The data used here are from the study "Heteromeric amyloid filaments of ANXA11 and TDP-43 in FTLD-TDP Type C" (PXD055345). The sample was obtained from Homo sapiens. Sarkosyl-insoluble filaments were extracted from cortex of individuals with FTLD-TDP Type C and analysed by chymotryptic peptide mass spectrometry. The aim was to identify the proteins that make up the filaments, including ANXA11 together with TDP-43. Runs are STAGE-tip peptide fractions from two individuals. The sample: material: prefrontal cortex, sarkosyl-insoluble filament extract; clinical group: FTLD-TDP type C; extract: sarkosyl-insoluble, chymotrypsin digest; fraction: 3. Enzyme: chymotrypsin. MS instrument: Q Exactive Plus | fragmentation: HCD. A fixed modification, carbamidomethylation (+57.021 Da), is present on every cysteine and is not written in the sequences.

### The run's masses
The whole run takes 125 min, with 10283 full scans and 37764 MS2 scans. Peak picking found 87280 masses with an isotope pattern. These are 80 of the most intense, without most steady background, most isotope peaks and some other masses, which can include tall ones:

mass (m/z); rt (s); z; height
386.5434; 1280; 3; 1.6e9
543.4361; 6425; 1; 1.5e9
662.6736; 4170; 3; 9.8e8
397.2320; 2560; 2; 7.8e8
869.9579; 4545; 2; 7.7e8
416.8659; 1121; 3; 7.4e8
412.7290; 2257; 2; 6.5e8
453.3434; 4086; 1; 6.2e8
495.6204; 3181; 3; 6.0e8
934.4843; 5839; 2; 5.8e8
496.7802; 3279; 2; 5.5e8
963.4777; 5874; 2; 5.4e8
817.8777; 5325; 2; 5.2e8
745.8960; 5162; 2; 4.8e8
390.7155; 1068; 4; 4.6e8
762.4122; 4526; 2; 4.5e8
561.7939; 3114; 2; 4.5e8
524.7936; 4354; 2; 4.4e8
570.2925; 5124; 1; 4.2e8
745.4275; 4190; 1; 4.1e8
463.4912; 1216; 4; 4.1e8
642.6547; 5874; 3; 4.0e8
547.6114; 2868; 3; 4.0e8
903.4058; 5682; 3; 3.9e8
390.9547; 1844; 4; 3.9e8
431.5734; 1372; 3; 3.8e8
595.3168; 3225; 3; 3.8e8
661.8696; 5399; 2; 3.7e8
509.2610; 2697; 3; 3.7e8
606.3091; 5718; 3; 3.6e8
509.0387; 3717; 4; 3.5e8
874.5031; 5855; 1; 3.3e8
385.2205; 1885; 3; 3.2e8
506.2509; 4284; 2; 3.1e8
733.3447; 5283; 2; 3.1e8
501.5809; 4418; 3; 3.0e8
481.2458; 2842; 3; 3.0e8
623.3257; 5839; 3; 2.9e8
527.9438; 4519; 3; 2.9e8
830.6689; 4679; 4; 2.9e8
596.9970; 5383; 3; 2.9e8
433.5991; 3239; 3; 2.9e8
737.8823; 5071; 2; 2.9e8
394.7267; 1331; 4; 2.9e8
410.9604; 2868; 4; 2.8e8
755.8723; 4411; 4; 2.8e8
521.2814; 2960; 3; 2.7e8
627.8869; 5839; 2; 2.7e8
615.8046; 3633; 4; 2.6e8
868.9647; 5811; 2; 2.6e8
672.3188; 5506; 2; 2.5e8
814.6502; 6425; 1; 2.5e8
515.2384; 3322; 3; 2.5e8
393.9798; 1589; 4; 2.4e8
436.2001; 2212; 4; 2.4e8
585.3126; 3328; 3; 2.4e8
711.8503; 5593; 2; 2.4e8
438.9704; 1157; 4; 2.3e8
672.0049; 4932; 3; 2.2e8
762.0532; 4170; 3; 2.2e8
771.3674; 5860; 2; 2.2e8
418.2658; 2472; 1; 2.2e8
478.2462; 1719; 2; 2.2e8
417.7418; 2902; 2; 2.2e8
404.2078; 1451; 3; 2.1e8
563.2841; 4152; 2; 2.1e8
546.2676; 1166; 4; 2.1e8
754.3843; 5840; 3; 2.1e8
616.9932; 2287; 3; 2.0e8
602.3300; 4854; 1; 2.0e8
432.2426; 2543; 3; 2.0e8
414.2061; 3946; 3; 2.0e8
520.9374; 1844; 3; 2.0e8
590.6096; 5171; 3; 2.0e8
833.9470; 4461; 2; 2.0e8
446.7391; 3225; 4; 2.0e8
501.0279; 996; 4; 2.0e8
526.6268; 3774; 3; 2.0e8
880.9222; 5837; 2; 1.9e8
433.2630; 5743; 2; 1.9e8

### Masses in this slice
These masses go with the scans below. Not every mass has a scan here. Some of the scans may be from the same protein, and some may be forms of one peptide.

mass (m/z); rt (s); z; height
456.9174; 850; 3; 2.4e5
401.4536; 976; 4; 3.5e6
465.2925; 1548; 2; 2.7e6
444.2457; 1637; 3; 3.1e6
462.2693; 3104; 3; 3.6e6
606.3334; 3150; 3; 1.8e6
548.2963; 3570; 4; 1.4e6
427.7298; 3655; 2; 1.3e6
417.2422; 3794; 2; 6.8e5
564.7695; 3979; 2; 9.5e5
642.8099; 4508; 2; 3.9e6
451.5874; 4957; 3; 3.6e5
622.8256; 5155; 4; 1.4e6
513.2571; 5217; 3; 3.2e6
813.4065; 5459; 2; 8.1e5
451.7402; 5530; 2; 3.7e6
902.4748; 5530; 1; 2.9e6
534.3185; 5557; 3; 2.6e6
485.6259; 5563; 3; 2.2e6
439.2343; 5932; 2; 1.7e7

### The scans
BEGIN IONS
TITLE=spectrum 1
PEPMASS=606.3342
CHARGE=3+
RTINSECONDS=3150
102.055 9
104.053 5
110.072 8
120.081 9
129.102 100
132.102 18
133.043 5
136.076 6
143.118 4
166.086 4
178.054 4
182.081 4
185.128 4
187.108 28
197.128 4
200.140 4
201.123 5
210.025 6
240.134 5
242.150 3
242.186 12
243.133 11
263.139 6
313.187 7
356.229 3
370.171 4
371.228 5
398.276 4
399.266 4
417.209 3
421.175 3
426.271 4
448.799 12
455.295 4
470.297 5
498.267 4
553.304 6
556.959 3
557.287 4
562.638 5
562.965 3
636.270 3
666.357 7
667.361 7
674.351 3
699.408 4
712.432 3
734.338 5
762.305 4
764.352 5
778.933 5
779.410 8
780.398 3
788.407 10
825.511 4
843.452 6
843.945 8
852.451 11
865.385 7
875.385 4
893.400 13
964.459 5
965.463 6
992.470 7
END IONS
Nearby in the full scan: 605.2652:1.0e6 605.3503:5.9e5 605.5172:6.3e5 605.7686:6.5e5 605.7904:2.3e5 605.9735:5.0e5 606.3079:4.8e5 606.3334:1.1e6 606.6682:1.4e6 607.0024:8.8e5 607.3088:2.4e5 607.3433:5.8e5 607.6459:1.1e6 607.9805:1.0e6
Marked peaks: 132.102 -> y1 +L, 421.175 -> y3 +CE, 636.270 -> y5 +TN, 764.352 -> y6 +K, 893.400 -> y7 +E, 992.470 -> y8 +V, 674.351 -> y11^2 +KNL, 788.407 -> y13^2 +EV, 852.451 -> y14^2 +K, 242.186 -> b2 +LK, 371.228 -> b3 +E, 470.297 -> b4 +V, 712.432 -> b6 +KN, 825.511 -> b7 +L, 778.933 -> b13^2, 843.452 -> b14^2 +E, 243.133 -> y2-H2O, 875.385 -> y7-H2O, 779.410 -> y13-H2O^2, 843.945 -> y14-NH3^2, 356.229 -> int. KNL, 455.295 -> int. VKNL, 102.055 -> immonium E, 133.043 -> immonium C(cam)
Best hit: LKEVKNLVEKTNCEL
Est. probability: 99%
Also possible: none

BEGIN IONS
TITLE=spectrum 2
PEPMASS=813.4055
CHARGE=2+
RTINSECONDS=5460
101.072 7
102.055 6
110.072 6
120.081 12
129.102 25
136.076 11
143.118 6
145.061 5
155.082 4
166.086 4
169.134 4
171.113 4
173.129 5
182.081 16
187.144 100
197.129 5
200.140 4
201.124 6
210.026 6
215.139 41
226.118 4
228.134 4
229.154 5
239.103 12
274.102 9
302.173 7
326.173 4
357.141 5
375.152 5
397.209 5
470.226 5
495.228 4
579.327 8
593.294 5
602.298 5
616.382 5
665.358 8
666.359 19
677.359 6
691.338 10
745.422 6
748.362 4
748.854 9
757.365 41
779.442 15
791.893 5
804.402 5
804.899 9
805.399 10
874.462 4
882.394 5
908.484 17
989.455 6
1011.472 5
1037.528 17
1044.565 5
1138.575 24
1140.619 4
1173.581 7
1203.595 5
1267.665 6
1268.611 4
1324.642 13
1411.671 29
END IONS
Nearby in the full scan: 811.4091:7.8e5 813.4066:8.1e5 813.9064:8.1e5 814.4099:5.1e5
Marked peaks: 182.081 -> y1 +Y, 239.103 -> y2 +G, 579.327 -> y5 +RLA, 666.359 -> y6 +S, 779.442 -> y7 +L, 908.484 -> y8 +E, 1037.528 -> y9 +E, 1138.575 -> y10 +T, 1324.642 -> y12 +GE, 1411.671 -> y13 +S, 215.139 -> b2 +TL, 302.173 -> b3 +S, 1203.595 -> b11, 602.298 -> b11^2, 197.129 -> b2-H2O, 470.226 -> b5-H2O, 593.294 -> b11-H2O^2, 187.144 -> a2, 804.402 -> precursor-H2O^2, 804.899 -> precursor-NH3^2, 145.061 -> int. SG, 173.129 -> int. LS-CO, 201.124 -> int. LS, 274.102 -> int. SGE, 375.152 -> int. SGET, 102.055 -> immonium E, 136.076 -> immonium Y, 805.399 -> precursor-NH3^2+i
Best hit: TLSGETEELSRLAGY
Est. probability: 99%
Also possible: none

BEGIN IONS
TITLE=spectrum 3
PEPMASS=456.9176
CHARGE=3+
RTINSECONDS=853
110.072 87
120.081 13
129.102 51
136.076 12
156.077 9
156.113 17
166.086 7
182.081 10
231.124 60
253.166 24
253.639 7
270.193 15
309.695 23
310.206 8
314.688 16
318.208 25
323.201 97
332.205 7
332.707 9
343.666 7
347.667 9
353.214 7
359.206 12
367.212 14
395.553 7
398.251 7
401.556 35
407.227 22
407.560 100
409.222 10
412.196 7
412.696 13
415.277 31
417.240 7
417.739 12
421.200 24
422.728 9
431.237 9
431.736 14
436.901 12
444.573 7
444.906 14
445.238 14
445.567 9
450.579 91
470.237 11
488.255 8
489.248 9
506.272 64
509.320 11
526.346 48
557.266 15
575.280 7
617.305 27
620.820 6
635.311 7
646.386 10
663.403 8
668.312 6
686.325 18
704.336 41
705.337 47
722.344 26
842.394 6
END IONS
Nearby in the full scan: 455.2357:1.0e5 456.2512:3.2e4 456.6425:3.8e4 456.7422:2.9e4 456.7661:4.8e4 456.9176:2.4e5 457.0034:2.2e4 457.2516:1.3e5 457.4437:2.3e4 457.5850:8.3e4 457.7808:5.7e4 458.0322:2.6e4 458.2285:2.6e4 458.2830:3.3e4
Marked peaks: 182.081 -> y1 +Y, 620.820 -> y11^2, 110.072 -> immonium H, 136.076 -> immonium Y
Best hit: KLKTNHIGHTGY
Est. probability: 25%
Also possible: none

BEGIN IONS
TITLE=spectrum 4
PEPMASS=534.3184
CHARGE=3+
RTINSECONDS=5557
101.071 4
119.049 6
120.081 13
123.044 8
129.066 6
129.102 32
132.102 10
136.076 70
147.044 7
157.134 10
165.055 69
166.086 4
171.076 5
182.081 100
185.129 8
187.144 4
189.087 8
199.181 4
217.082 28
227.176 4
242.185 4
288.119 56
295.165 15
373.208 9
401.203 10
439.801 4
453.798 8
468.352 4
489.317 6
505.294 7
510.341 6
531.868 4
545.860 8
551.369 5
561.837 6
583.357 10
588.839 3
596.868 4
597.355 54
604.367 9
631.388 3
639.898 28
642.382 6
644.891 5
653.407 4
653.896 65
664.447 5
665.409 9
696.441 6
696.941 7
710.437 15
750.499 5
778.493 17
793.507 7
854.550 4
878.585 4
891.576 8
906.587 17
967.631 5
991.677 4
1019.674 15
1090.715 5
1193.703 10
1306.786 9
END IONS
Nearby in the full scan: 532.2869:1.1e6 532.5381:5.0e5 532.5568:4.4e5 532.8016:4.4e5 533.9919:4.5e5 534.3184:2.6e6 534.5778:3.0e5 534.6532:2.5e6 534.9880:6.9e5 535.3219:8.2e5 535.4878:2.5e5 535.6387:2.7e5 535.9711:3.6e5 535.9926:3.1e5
Marked peaks: 182.081 -> y1 +Y, 295.165 -> y2 +L, 217.082 -> b2 +TD, 288.119 -> b3 +A, 401.203 -> b4 +I, 642.382 -> b6 +KL, 505.294 -> b9^2 +NPR, 561.837 -> b10^2 +L, 1193.703 -> b11 +A, 597.355 -> b11^2, 1306.786 -> b12 +I, 653.896 -> b12^2, 710.437 -> b13^2 +L, 588.839 -> b11-NH3^2, 644.891 -> b12-H2O^2, 189.087 -> a2, 373.208 -> a4, 157.134 -> int. AI-CO, 185.129 -> int. AI, 199.181 -> int. IL-CO, 227.176 -> int. IL, 242.185 -> int. IK, 551.369 -> int. PRLAI, 664.447 -> int. PRLAIL, 136.076 -> immonium Y
Best hit: TDAIKLNPRLAILY
Est. probability: 99%
Also possible: none

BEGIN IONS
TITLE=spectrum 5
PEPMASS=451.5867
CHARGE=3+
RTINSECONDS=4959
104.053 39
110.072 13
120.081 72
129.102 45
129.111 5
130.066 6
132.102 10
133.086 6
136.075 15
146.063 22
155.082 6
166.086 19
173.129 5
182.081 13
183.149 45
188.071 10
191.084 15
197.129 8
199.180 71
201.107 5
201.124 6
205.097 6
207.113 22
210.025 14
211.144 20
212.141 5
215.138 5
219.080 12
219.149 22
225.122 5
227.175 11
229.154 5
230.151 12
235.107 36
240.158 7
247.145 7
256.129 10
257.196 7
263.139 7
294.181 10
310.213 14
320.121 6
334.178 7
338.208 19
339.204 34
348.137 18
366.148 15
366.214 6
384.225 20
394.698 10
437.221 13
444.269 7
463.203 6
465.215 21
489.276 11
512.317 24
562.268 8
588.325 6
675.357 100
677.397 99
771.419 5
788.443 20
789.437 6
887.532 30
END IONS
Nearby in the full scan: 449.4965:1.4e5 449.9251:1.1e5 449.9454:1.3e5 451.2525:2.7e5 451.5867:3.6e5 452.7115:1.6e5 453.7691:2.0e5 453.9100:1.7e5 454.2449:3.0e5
Marked peaks: 166.086 -> y1 +F, 294.181 -> y2 +K, 677.397 -> y6, 339.204 -> y6^2, 887.532 -> y8 +PI, 444.269 -> y8^2, 219.080 -> b2 +MS, 366.148 -> b3 +F, 465.215 -> b4 +V, 562.268 -> b5 +P, 675.357 -> b6 +I, 348.137 -> b3-H2O, 191.084 -> a2, 437.221 -> a4, 155.082 -> int. PG, 183.149 -> int. PI-CO, 197.129 -> int. VP, 207.113 -> int. SF-CO, 211.144 -> int. PI, 212.141 -> int. TK-H2O, 219.149 -> int. FV-CO, 230.151 -> int. TK, 235.107 -> int. SF, 247.145 -> int. FV, 256.129 -> int. PGT, 257.196 -> int. KK, 310.213 -> int. VPI, 334.178 -> int. SFV, 384.225 -> int. PGTK, 512.317 -> int. PGTKK, 104.053 -> immonium M, 120.081 -> immonium F
Best hit: MSFVPIPGTKKF via the M+1 peak
Est. probability: 99%
Also possible: none

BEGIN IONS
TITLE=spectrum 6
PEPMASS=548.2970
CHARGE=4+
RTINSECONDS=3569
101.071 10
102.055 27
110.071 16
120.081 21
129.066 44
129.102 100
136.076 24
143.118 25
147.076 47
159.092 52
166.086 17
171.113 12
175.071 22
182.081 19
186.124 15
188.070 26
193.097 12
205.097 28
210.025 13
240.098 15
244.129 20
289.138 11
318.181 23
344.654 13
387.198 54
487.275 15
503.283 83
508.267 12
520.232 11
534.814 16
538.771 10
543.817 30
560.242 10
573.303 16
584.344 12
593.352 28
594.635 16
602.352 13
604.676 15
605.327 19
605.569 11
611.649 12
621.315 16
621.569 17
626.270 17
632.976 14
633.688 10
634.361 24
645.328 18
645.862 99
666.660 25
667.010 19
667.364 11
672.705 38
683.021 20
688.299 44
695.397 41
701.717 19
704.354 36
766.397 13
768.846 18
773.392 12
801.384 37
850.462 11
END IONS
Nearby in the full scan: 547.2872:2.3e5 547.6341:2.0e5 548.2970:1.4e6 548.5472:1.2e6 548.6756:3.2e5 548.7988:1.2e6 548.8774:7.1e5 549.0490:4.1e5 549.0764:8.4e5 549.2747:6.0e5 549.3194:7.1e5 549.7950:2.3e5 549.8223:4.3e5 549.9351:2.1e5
Marked peaks: 205.097 -> y1 +W, 318.181 -> y2 +L, 602.352 -> y10^2, 645.862 -> y11^2 +S, 695.397 -> y12^2 +V, 634.361 -> y16^3, 672.705 -> y17^3 +D, 701.717 -> y18^3 +S, 175.071 -> b2 +SS, 560.242 -> b5 +DNR, 688.299 -> b6 +Q, 344.654 -> b6^2, 801.384 -> b7 +I, 147.076 -> a2, 773.392 -> a7, 244.129 -> int. VSG, 101.071 -> immonium Q, 159.092 -> immonium W
Best hit: SSDNRQIVSGSRDKTIKLW
Est. probability: 99%
Also possible: none

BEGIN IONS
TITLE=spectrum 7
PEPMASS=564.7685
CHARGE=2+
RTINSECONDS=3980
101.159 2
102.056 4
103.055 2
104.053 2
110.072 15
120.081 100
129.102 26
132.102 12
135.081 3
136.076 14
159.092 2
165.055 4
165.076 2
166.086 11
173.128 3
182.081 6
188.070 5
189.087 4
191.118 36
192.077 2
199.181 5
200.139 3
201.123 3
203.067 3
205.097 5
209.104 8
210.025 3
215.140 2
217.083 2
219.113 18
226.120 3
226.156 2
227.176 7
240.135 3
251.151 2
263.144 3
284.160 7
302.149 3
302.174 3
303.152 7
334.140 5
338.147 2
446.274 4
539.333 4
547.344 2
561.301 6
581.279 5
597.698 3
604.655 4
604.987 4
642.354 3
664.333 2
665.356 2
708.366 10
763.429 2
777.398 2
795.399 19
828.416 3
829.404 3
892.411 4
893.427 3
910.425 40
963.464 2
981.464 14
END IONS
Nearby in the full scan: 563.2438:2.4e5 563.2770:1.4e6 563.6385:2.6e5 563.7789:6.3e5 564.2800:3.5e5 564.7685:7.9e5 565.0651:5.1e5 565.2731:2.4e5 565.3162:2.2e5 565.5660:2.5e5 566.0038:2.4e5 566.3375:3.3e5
Marked peaks: 132.102 -> y1 +L, 446.274 -> y4 +RGT, 561.301 -> y5 +D, 708.366 -> y6 +F, 795.399 -> y7 +S, 910.425 -> y8 +D, 981.464 -> y9 +A, 219.113 -> b2 +FA, 334.140 -> b3 +D, 215.140 -> y2-H2O, 892.411 -> y8-H2O, 191.118 -> a2, 203.067 -> int. DS, 120.081 -> immonium F
Best hit: FADSFDRGTL
Est. probability: 99%
Also possible: none

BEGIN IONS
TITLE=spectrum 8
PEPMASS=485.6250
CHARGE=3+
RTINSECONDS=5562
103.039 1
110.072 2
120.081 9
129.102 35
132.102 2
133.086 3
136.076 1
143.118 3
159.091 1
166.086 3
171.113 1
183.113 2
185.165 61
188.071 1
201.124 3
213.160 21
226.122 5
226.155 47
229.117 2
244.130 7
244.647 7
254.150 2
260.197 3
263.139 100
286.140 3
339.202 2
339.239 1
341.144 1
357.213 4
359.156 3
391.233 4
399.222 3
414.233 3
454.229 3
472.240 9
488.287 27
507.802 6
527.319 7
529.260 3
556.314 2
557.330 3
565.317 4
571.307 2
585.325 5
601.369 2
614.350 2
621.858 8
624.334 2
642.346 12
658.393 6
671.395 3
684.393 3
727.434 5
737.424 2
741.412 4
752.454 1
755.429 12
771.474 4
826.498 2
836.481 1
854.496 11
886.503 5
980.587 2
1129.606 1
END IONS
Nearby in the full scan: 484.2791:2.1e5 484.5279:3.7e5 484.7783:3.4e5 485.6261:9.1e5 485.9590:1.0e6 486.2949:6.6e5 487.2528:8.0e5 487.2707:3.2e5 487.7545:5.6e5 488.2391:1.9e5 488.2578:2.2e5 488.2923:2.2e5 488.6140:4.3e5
Marked peaks: 166.086 -> y1 +F, 263.139 -> y2 +P, 391.233 -> y3 +K, 488.287 -> y4 +P, 244.647 -> y4^2, 601.369 -> y5 +I, 658.393 -> y6 +G, 771.474 -> y7 +L, 886.503 -> y8 +D, 507.802 -> y9^2 +K, 565.317 -> y10^2 +D, 621.858 -> y11^2 +L, 671.395 -> y12^2 +V, 213.160 -> b2 +IV, 684.393 -> b6, 854.496 -> b8 +LG, 556.314 -> y10-H2O^2, 836.481 -> b8-H2O, 185.165 -> a2, 826.498 -> a8, 143.118 -> int. LG-CO, 171.113 -> int. LG, 201.124 -> int. LD-CO, 226.155 -> int. PK, 229.117 -> int. LD, 244.130 -> int. DK, 286.140 -> int. DLG, 339.239 -> int. IPK, 357.213 -> int. LDK, 359.156 -> int. DKD, 399.222 -> int. DLGI, 414.233 -> int. KDLG, 472.240 -> int. LDKD, 120.081 -> immonium F
Best hit: IVLDKDLGIPKPF
Est. probability: 99%
Also possible: none

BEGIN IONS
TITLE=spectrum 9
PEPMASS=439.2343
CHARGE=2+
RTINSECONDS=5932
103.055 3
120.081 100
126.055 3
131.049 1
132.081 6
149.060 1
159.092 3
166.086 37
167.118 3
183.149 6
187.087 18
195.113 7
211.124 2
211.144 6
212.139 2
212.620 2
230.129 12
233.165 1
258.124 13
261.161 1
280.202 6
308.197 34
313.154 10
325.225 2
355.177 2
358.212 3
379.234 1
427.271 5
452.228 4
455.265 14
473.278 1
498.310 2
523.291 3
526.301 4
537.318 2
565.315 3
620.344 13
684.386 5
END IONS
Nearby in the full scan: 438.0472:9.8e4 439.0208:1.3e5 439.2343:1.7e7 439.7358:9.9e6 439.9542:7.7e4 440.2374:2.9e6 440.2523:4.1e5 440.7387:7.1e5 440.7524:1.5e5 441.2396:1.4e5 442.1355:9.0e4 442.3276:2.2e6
Marked peaks: 166.086 -> y1 +F, 313.154 -> y2 +F, 523.291 -> y4 +PI, 620.344 -> y5 +P, 258.124 -> b2 +AW, 355.177 -> b3 +P, 452.228 -> b4 +P, 565.315 -> b5 +I, 230.129 -> a2, 537.318 -> a5, 167.118 -> int. PP-CO, 183.149 -> int. PI-CO, 195.113 -> int. PP, 211.144 -> int. PI, 233.165 -> int. IF-CO, 261.161 -> int. IF, 308.197 -> int. PPI, 358.212 -> int. PIF, 455.265 -> int. PPIF, 120.081 -> immonium F, 159.092 -> immonium W
Best hit: AWPPIFF
Est. probability: 99%
Also possible: none

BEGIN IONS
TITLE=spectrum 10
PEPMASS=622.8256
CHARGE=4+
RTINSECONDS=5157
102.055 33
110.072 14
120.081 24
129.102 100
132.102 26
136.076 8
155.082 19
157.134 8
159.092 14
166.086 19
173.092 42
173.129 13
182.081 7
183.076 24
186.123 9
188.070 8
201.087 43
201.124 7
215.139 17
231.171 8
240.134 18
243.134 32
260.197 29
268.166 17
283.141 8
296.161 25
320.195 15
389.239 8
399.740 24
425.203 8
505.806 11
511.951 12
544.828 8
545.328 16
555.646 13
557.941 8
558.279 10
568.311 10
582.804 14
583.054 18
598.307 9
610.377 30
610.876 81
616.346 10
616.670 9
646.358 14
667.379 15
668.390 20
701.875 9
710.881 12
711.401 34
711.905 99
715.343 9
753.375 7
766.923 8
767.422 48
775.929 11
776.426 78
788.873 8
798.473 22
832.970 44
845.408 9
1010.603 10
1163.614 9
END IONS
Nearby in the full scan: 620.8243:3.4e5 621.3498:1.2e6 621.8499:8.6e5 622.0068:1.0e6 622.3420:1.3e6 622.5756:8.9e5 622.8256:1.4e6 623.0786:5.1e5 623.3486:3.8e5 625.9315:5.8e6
Marked peaks: 132.102 -> y1 +L, 231.171 -> y2 +V, 798.473 -> y8, 399.740 -> y8^2, 715.343 -> b6, 788.873 -> b13^2, 845.408 -> b14^2 +L, 283.141 -> b3-H2O, 102.055 -> immonium E, 159.092 -> immonium W
Best hit: DGKWEVEEMKESKLPGDKGLVL via the M+1 peak
Est. probability: 60%
Also possible: none

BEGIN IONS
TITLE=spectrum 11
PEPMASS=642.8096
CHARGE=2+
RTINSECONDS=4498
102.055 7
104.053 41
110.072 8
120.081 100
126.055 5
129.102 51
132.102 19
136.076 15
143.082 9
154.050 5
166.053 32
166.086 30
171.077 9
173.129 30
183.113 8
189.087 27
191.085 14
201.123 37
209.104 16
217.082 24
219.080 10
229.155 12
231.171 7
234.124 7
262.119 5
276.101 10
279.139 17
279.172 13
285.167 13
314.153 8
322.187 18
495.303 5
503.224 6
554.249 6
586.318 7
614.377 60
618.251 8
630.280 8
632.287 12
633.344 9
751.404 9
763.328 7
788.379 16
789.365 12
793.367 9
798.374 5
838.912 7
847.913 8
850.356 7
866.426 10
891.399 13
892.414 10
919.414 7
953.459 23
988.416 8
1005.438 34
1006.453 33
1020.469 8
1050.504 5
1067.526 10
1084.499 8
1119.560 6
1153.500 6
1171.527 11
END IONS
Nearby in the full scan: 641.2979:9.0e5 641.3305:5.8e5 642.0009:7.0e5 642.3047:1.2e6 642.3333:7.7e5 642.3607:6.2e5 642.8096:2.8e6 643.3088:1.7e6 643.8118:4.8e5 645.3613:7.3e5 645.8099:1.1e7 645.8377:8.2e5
Marked peaks: 166.086 -> y1 +F, 751.404 -> y7, 866.426 -> y8 +D, 953.459 -> y9 +S, 1084.499 -> y10 +M, 1171.527 -> y11 +S, 201.123 -> b2 +IS, 1020.469 -> b10, 183.113 -> b2-H2O, 314.153 -> b3-H2O, 173.129 -> a2, 104.053 -> immonium M, 120.081 -> immonium F
Best hit: ISMSDSDKVGVF
Est. probability: 99%
Also possible: none

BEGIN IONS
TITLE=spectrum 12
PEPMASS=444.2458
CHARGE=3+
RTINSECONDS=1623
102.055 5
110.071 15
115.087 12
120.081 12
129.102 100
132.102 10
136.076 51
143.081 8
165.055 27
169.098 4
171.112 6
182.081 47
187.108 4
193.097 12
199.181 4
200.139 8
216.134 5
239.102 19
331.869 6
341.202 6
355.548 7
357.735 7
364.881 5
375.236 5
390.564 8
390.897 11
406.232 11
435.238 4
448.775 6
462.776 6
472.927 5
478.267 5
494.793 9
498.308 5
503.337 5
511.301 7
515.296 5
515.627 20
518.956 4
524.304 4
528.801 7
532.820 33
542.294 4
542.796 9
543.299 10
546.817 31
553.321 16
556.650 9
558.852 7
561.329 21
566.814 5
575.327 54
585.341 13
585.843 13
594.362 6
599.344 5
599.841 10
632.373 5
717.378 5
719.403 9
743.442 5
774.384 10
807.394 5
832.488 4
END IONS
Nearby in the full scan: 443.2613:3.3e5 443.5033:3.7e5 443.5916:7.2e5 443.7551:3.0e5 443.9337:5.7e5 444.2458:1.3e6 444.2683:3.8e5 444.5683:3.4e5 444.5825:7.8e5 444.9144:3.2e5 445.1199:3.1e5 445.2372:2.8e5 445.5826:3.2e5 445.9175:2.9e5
Marked peaks: 182.081 -> y1 +Y, 239.102 -> y2 +G, 406.232 -> b7^2, 462.776 -> b8^2 +L, 511.301 -> b9^2 +P, 546.817 -> b10^2 +A, 575.327 -> b11^2 +G, 774.384 -> y7-NH3, 566.814 -> b11-NH3^2, 136.076 -> immonium Y
Best hit: RTKGPDRLPAGY
Est. probability: 90%
Also possible: none

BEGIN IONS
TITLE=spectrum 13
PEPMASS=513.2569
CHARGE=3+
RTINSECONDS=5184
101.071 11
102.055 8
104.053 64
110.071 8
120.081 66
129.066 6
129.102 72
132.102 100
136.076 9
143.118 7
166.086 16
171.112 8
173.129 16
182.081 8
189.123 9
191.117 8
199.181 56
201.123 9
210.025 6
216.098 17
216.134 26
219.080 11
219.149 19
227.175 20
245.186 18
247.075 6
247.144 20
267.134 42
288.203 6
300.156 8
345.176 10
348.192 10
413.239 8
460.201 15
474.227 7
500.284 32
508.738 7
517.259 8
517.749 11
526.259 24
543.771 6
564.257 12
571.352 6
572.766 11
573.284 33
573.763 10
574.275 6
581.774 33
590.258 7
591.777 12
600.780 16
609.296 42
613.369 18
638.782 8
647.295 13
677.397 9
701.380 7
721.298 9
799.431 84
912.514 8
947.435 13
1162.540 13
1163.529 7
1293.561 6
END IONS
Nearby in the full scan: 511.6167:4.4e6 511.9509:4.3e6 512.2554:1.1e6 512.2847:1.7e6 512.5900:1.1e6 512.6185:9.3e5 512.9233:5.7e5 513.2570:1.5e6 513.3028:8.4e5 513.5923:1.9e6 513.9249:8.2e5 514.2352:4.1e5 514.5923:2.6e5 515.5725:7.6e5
Marked peaks: 132.102 -> y1 +L, 245.186 -> y2 +I, 216.134 -> b2 +SK, 345.176 -> b3 +E, 460.201 -> b4 +D, 573.284 -> b5 +L, 701.380 -> b6 +K, 947.435 -> b8 +DM, 474.227 -> b8^2, 517.749 -> b9^2 +S, 1162.540 -> b10 +Q, 581.774 -> b10^2, 1293.561 -> b11 +M, 647.295 -> b11^2, 227.175 -> y2-H2O, 508.738 -> b9-H2O^2, 572.766 -> b10-H2O^2, 638.782 -> b11-NH3^2, 101.071 -> immonium Q, 102.055 -> immonium E, 104.053 -> immonium M
Best hit: SKEDLKDMSQMIL
Est. probability: 99%
Also possible: none

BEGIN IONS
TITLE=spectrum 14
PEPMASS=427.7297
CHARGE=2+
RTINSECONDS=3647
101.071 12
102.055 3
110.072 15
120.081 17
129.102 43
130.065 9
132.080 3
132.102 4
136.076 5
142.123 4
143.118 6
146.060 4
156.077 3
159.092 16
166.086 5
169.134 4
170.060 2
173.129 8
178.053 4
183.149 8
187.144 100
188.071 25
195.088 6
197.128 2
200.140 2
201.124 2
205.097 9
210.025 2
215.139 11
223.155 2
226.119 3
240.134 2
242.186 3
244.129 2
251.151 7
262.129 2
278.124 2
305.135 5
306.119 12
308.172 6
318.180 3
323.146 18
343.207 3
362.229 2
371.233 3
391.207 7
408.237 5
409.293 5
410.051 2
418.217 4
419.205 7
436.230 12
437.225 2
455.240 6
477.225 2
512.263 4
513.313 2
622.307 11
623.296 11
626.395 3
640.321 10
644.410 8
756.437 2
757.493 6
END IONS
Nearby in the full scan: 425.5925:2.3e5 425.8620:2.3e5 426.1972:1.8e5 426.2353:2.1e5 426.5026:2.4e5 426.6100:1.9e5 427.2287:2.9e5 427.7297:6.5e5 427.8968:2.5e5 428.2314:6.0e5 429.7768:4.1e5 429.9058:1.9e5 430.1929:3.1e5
Marked peaks: 205.097 -> y1 +W, 318.180 -> y2 +L, 455.240 -> y3 +H, 512.263 -> y4 +G, 640.321 -> y5 +Q, 215.139 -> b2 +TI, 623.296 -> y5-NH3, 197.128 -> b2-H2O, 187.144 -> a2, 308.172 -> int. GHL, 323.146 -> int. QGH, 436.230 -> int. IQGH, 101.071 -> immonium Q, 110.072 -> immonium H, 159.092 -> immonium W
Best hit: TIQGHLW
Est. probability: 99%
Also possible: none

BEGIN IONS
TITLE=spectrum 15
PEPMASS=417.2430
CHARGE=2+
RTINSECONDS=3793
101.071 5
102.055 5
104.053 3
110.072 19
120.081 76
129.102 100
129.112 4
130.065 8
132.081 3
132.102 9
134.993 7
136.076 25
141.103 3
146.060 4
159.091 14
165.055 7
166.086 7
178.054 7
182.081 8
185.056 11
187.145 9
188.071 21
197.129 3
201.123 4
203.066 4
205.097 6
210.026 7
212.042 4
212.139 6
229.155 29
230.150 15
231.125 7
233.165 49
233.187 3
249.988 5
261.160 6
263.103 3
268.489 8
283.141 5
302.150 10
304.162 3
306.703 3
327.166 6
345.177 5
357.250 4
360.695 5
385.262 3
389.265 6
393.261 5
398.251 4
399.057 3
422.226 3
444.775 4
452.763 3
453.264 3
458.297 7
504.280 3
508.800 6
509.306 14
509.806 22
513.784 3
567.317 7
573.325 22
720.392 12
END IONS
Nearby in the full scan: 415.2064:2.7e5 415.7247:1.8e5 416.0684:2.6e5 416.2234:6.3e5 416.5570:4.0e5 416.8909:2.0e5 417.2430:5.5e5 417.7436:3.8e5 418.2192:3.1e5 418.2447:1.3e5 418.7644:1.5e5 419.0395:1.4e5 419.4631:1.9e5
Marked peaks: 132.102 -> y1 +L, 229.155 -> y2 +P, 357.250 -> y3 +K, 458.297 -> y4 +T, 573.325 -> y5 +D, 720.392 -> y6 +F, 261.160 -> b2 +LF, 233.165 -> a2, 327.166 -> int. DTK-H2O, 345.177 -> int. DTK, 120.081 -> immonium F
Best hit: LFDTKPL
Est. probability: 98%
Also possible: none

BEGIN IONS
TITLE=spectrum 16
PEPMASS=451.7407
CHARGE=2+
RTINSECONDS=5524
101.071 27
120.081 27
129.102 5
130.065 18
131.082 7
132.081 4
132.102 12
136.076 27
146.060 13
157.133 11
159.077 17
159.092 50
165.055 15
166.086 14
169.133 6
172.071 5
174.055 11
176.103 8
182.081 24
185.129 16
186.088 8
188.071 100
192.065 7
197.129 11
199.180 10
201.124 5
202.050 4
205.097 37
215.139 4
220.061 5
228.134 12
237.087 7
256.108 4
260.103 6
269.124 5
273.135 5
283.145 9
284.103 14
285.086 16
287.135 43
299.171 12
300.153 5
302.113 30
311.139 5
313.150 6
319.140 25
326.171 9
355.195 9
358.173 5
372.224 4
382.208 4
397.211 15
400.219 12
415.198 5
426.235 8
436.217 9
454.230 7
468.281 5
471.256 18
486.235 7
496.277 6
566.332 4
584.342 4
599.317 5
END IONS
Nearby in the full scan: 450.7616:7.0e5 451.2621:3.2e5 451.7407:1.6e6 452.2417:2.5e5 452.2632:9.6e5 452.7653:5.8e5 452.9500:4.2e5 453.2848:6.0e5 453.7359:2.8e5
Marked peaks: 205.097 -> y1 +W, 319.140 -> y2 +N, 159.077 -> b2 +TG, 287.135 -> b3 +Q, 400.219 -> b4 +L, 471.256 -> b5 +A, 584.342 -> b6 +L, 302.113 -> y2-NH3, 415.198 -> y3-NH3, 486.235 -> y4-NH3, 599.317 -> y5-NH3, 269.124 -> b3-H2O, 382.208 -> b4-H2O, 454.230 -> b5-NH3, 566.332 -> b6-H2O, 131.082 -> a2, 372.224 -> a4, 299.171 -> int. GQL, 101.071 -> immonium Q, 159.092 -> immonium W
Best hit: TGQLALNW
Est. probability: 99%
Also possible: none

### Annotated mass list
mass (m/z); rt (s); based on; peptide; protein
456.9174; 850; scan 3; KLKTNHIGHTGY (only a guess); RACK1, if the peptide is right
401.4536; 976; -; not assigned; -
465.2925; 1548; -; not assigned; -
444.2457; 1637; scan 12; RTKGPDRLPAGY; PADI2
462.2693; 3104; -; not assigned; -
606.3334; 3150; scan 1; LKEVKNLVEKTNCEL; PADI2
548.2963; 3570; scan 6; SSDNRQIVSGSRDKTIKLW; RACK1
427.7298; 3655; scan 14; TIQGHLW; CAMSAP3
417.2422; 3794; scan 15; LFDTKPL; CANX
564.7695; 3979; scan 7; FADSFDRGTL; CANX
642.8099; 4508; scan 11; ISMSDSDKVGVF; PADI2
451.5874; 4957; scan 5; MSFVPIPGTKKF via the M+1 peak; PADI2
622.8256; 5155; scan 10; DGKWEVEEMKESKLPGDKGLVL via the M+1 peak (uncertain); CANX, if the peptide is right
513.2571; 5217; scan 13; SKEDLKDMSQMIL; PADI2
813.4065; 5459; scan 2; TLSGETEELSRLAGY; CAMSAP3
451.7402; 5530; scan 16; TGQLALNW; TSPO
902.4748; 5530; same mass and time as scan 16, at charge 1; TGQLALNW; TSPO
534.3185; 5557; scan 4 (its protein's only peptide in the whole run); TDAIKLNPRLAILY; ST13P4 (or a close relative) (rests on one peptide)
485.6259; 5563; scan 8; IVLDKDLGIPKPF; PADI2
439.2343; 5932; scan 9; AWPPIFF; TSPO

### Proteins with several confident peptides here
- Scans 1, 5, 8, 11, 12 and 13: 6 peptides of Protein-arginine deiminase type-2 (PADI2, Q9Y2J8). These scans cover residues 174-198, 204-215, 321-335, 476-487 and 592-604 of its 665 residues.
- Scans 2 and 14: 2 peptides of Calmodulin-regulated spectrin-associated protein 3 (CAMSAP3, Q9P1Y5). These scans cover residues 1174-1188 and 1227-1233 of its 1249 residues.
- Scans 7 and 15: 2 peptides of Calnexin (CANX, P27824). These scans cover residues 71-80 and 140-146 of its 592 residues. Scan 10 may belong here too.
- Scans 9 and 16: 2 peptides of Translocator protein (TSPO, P30536). These scans cover residues 86-100 of its 169 residues.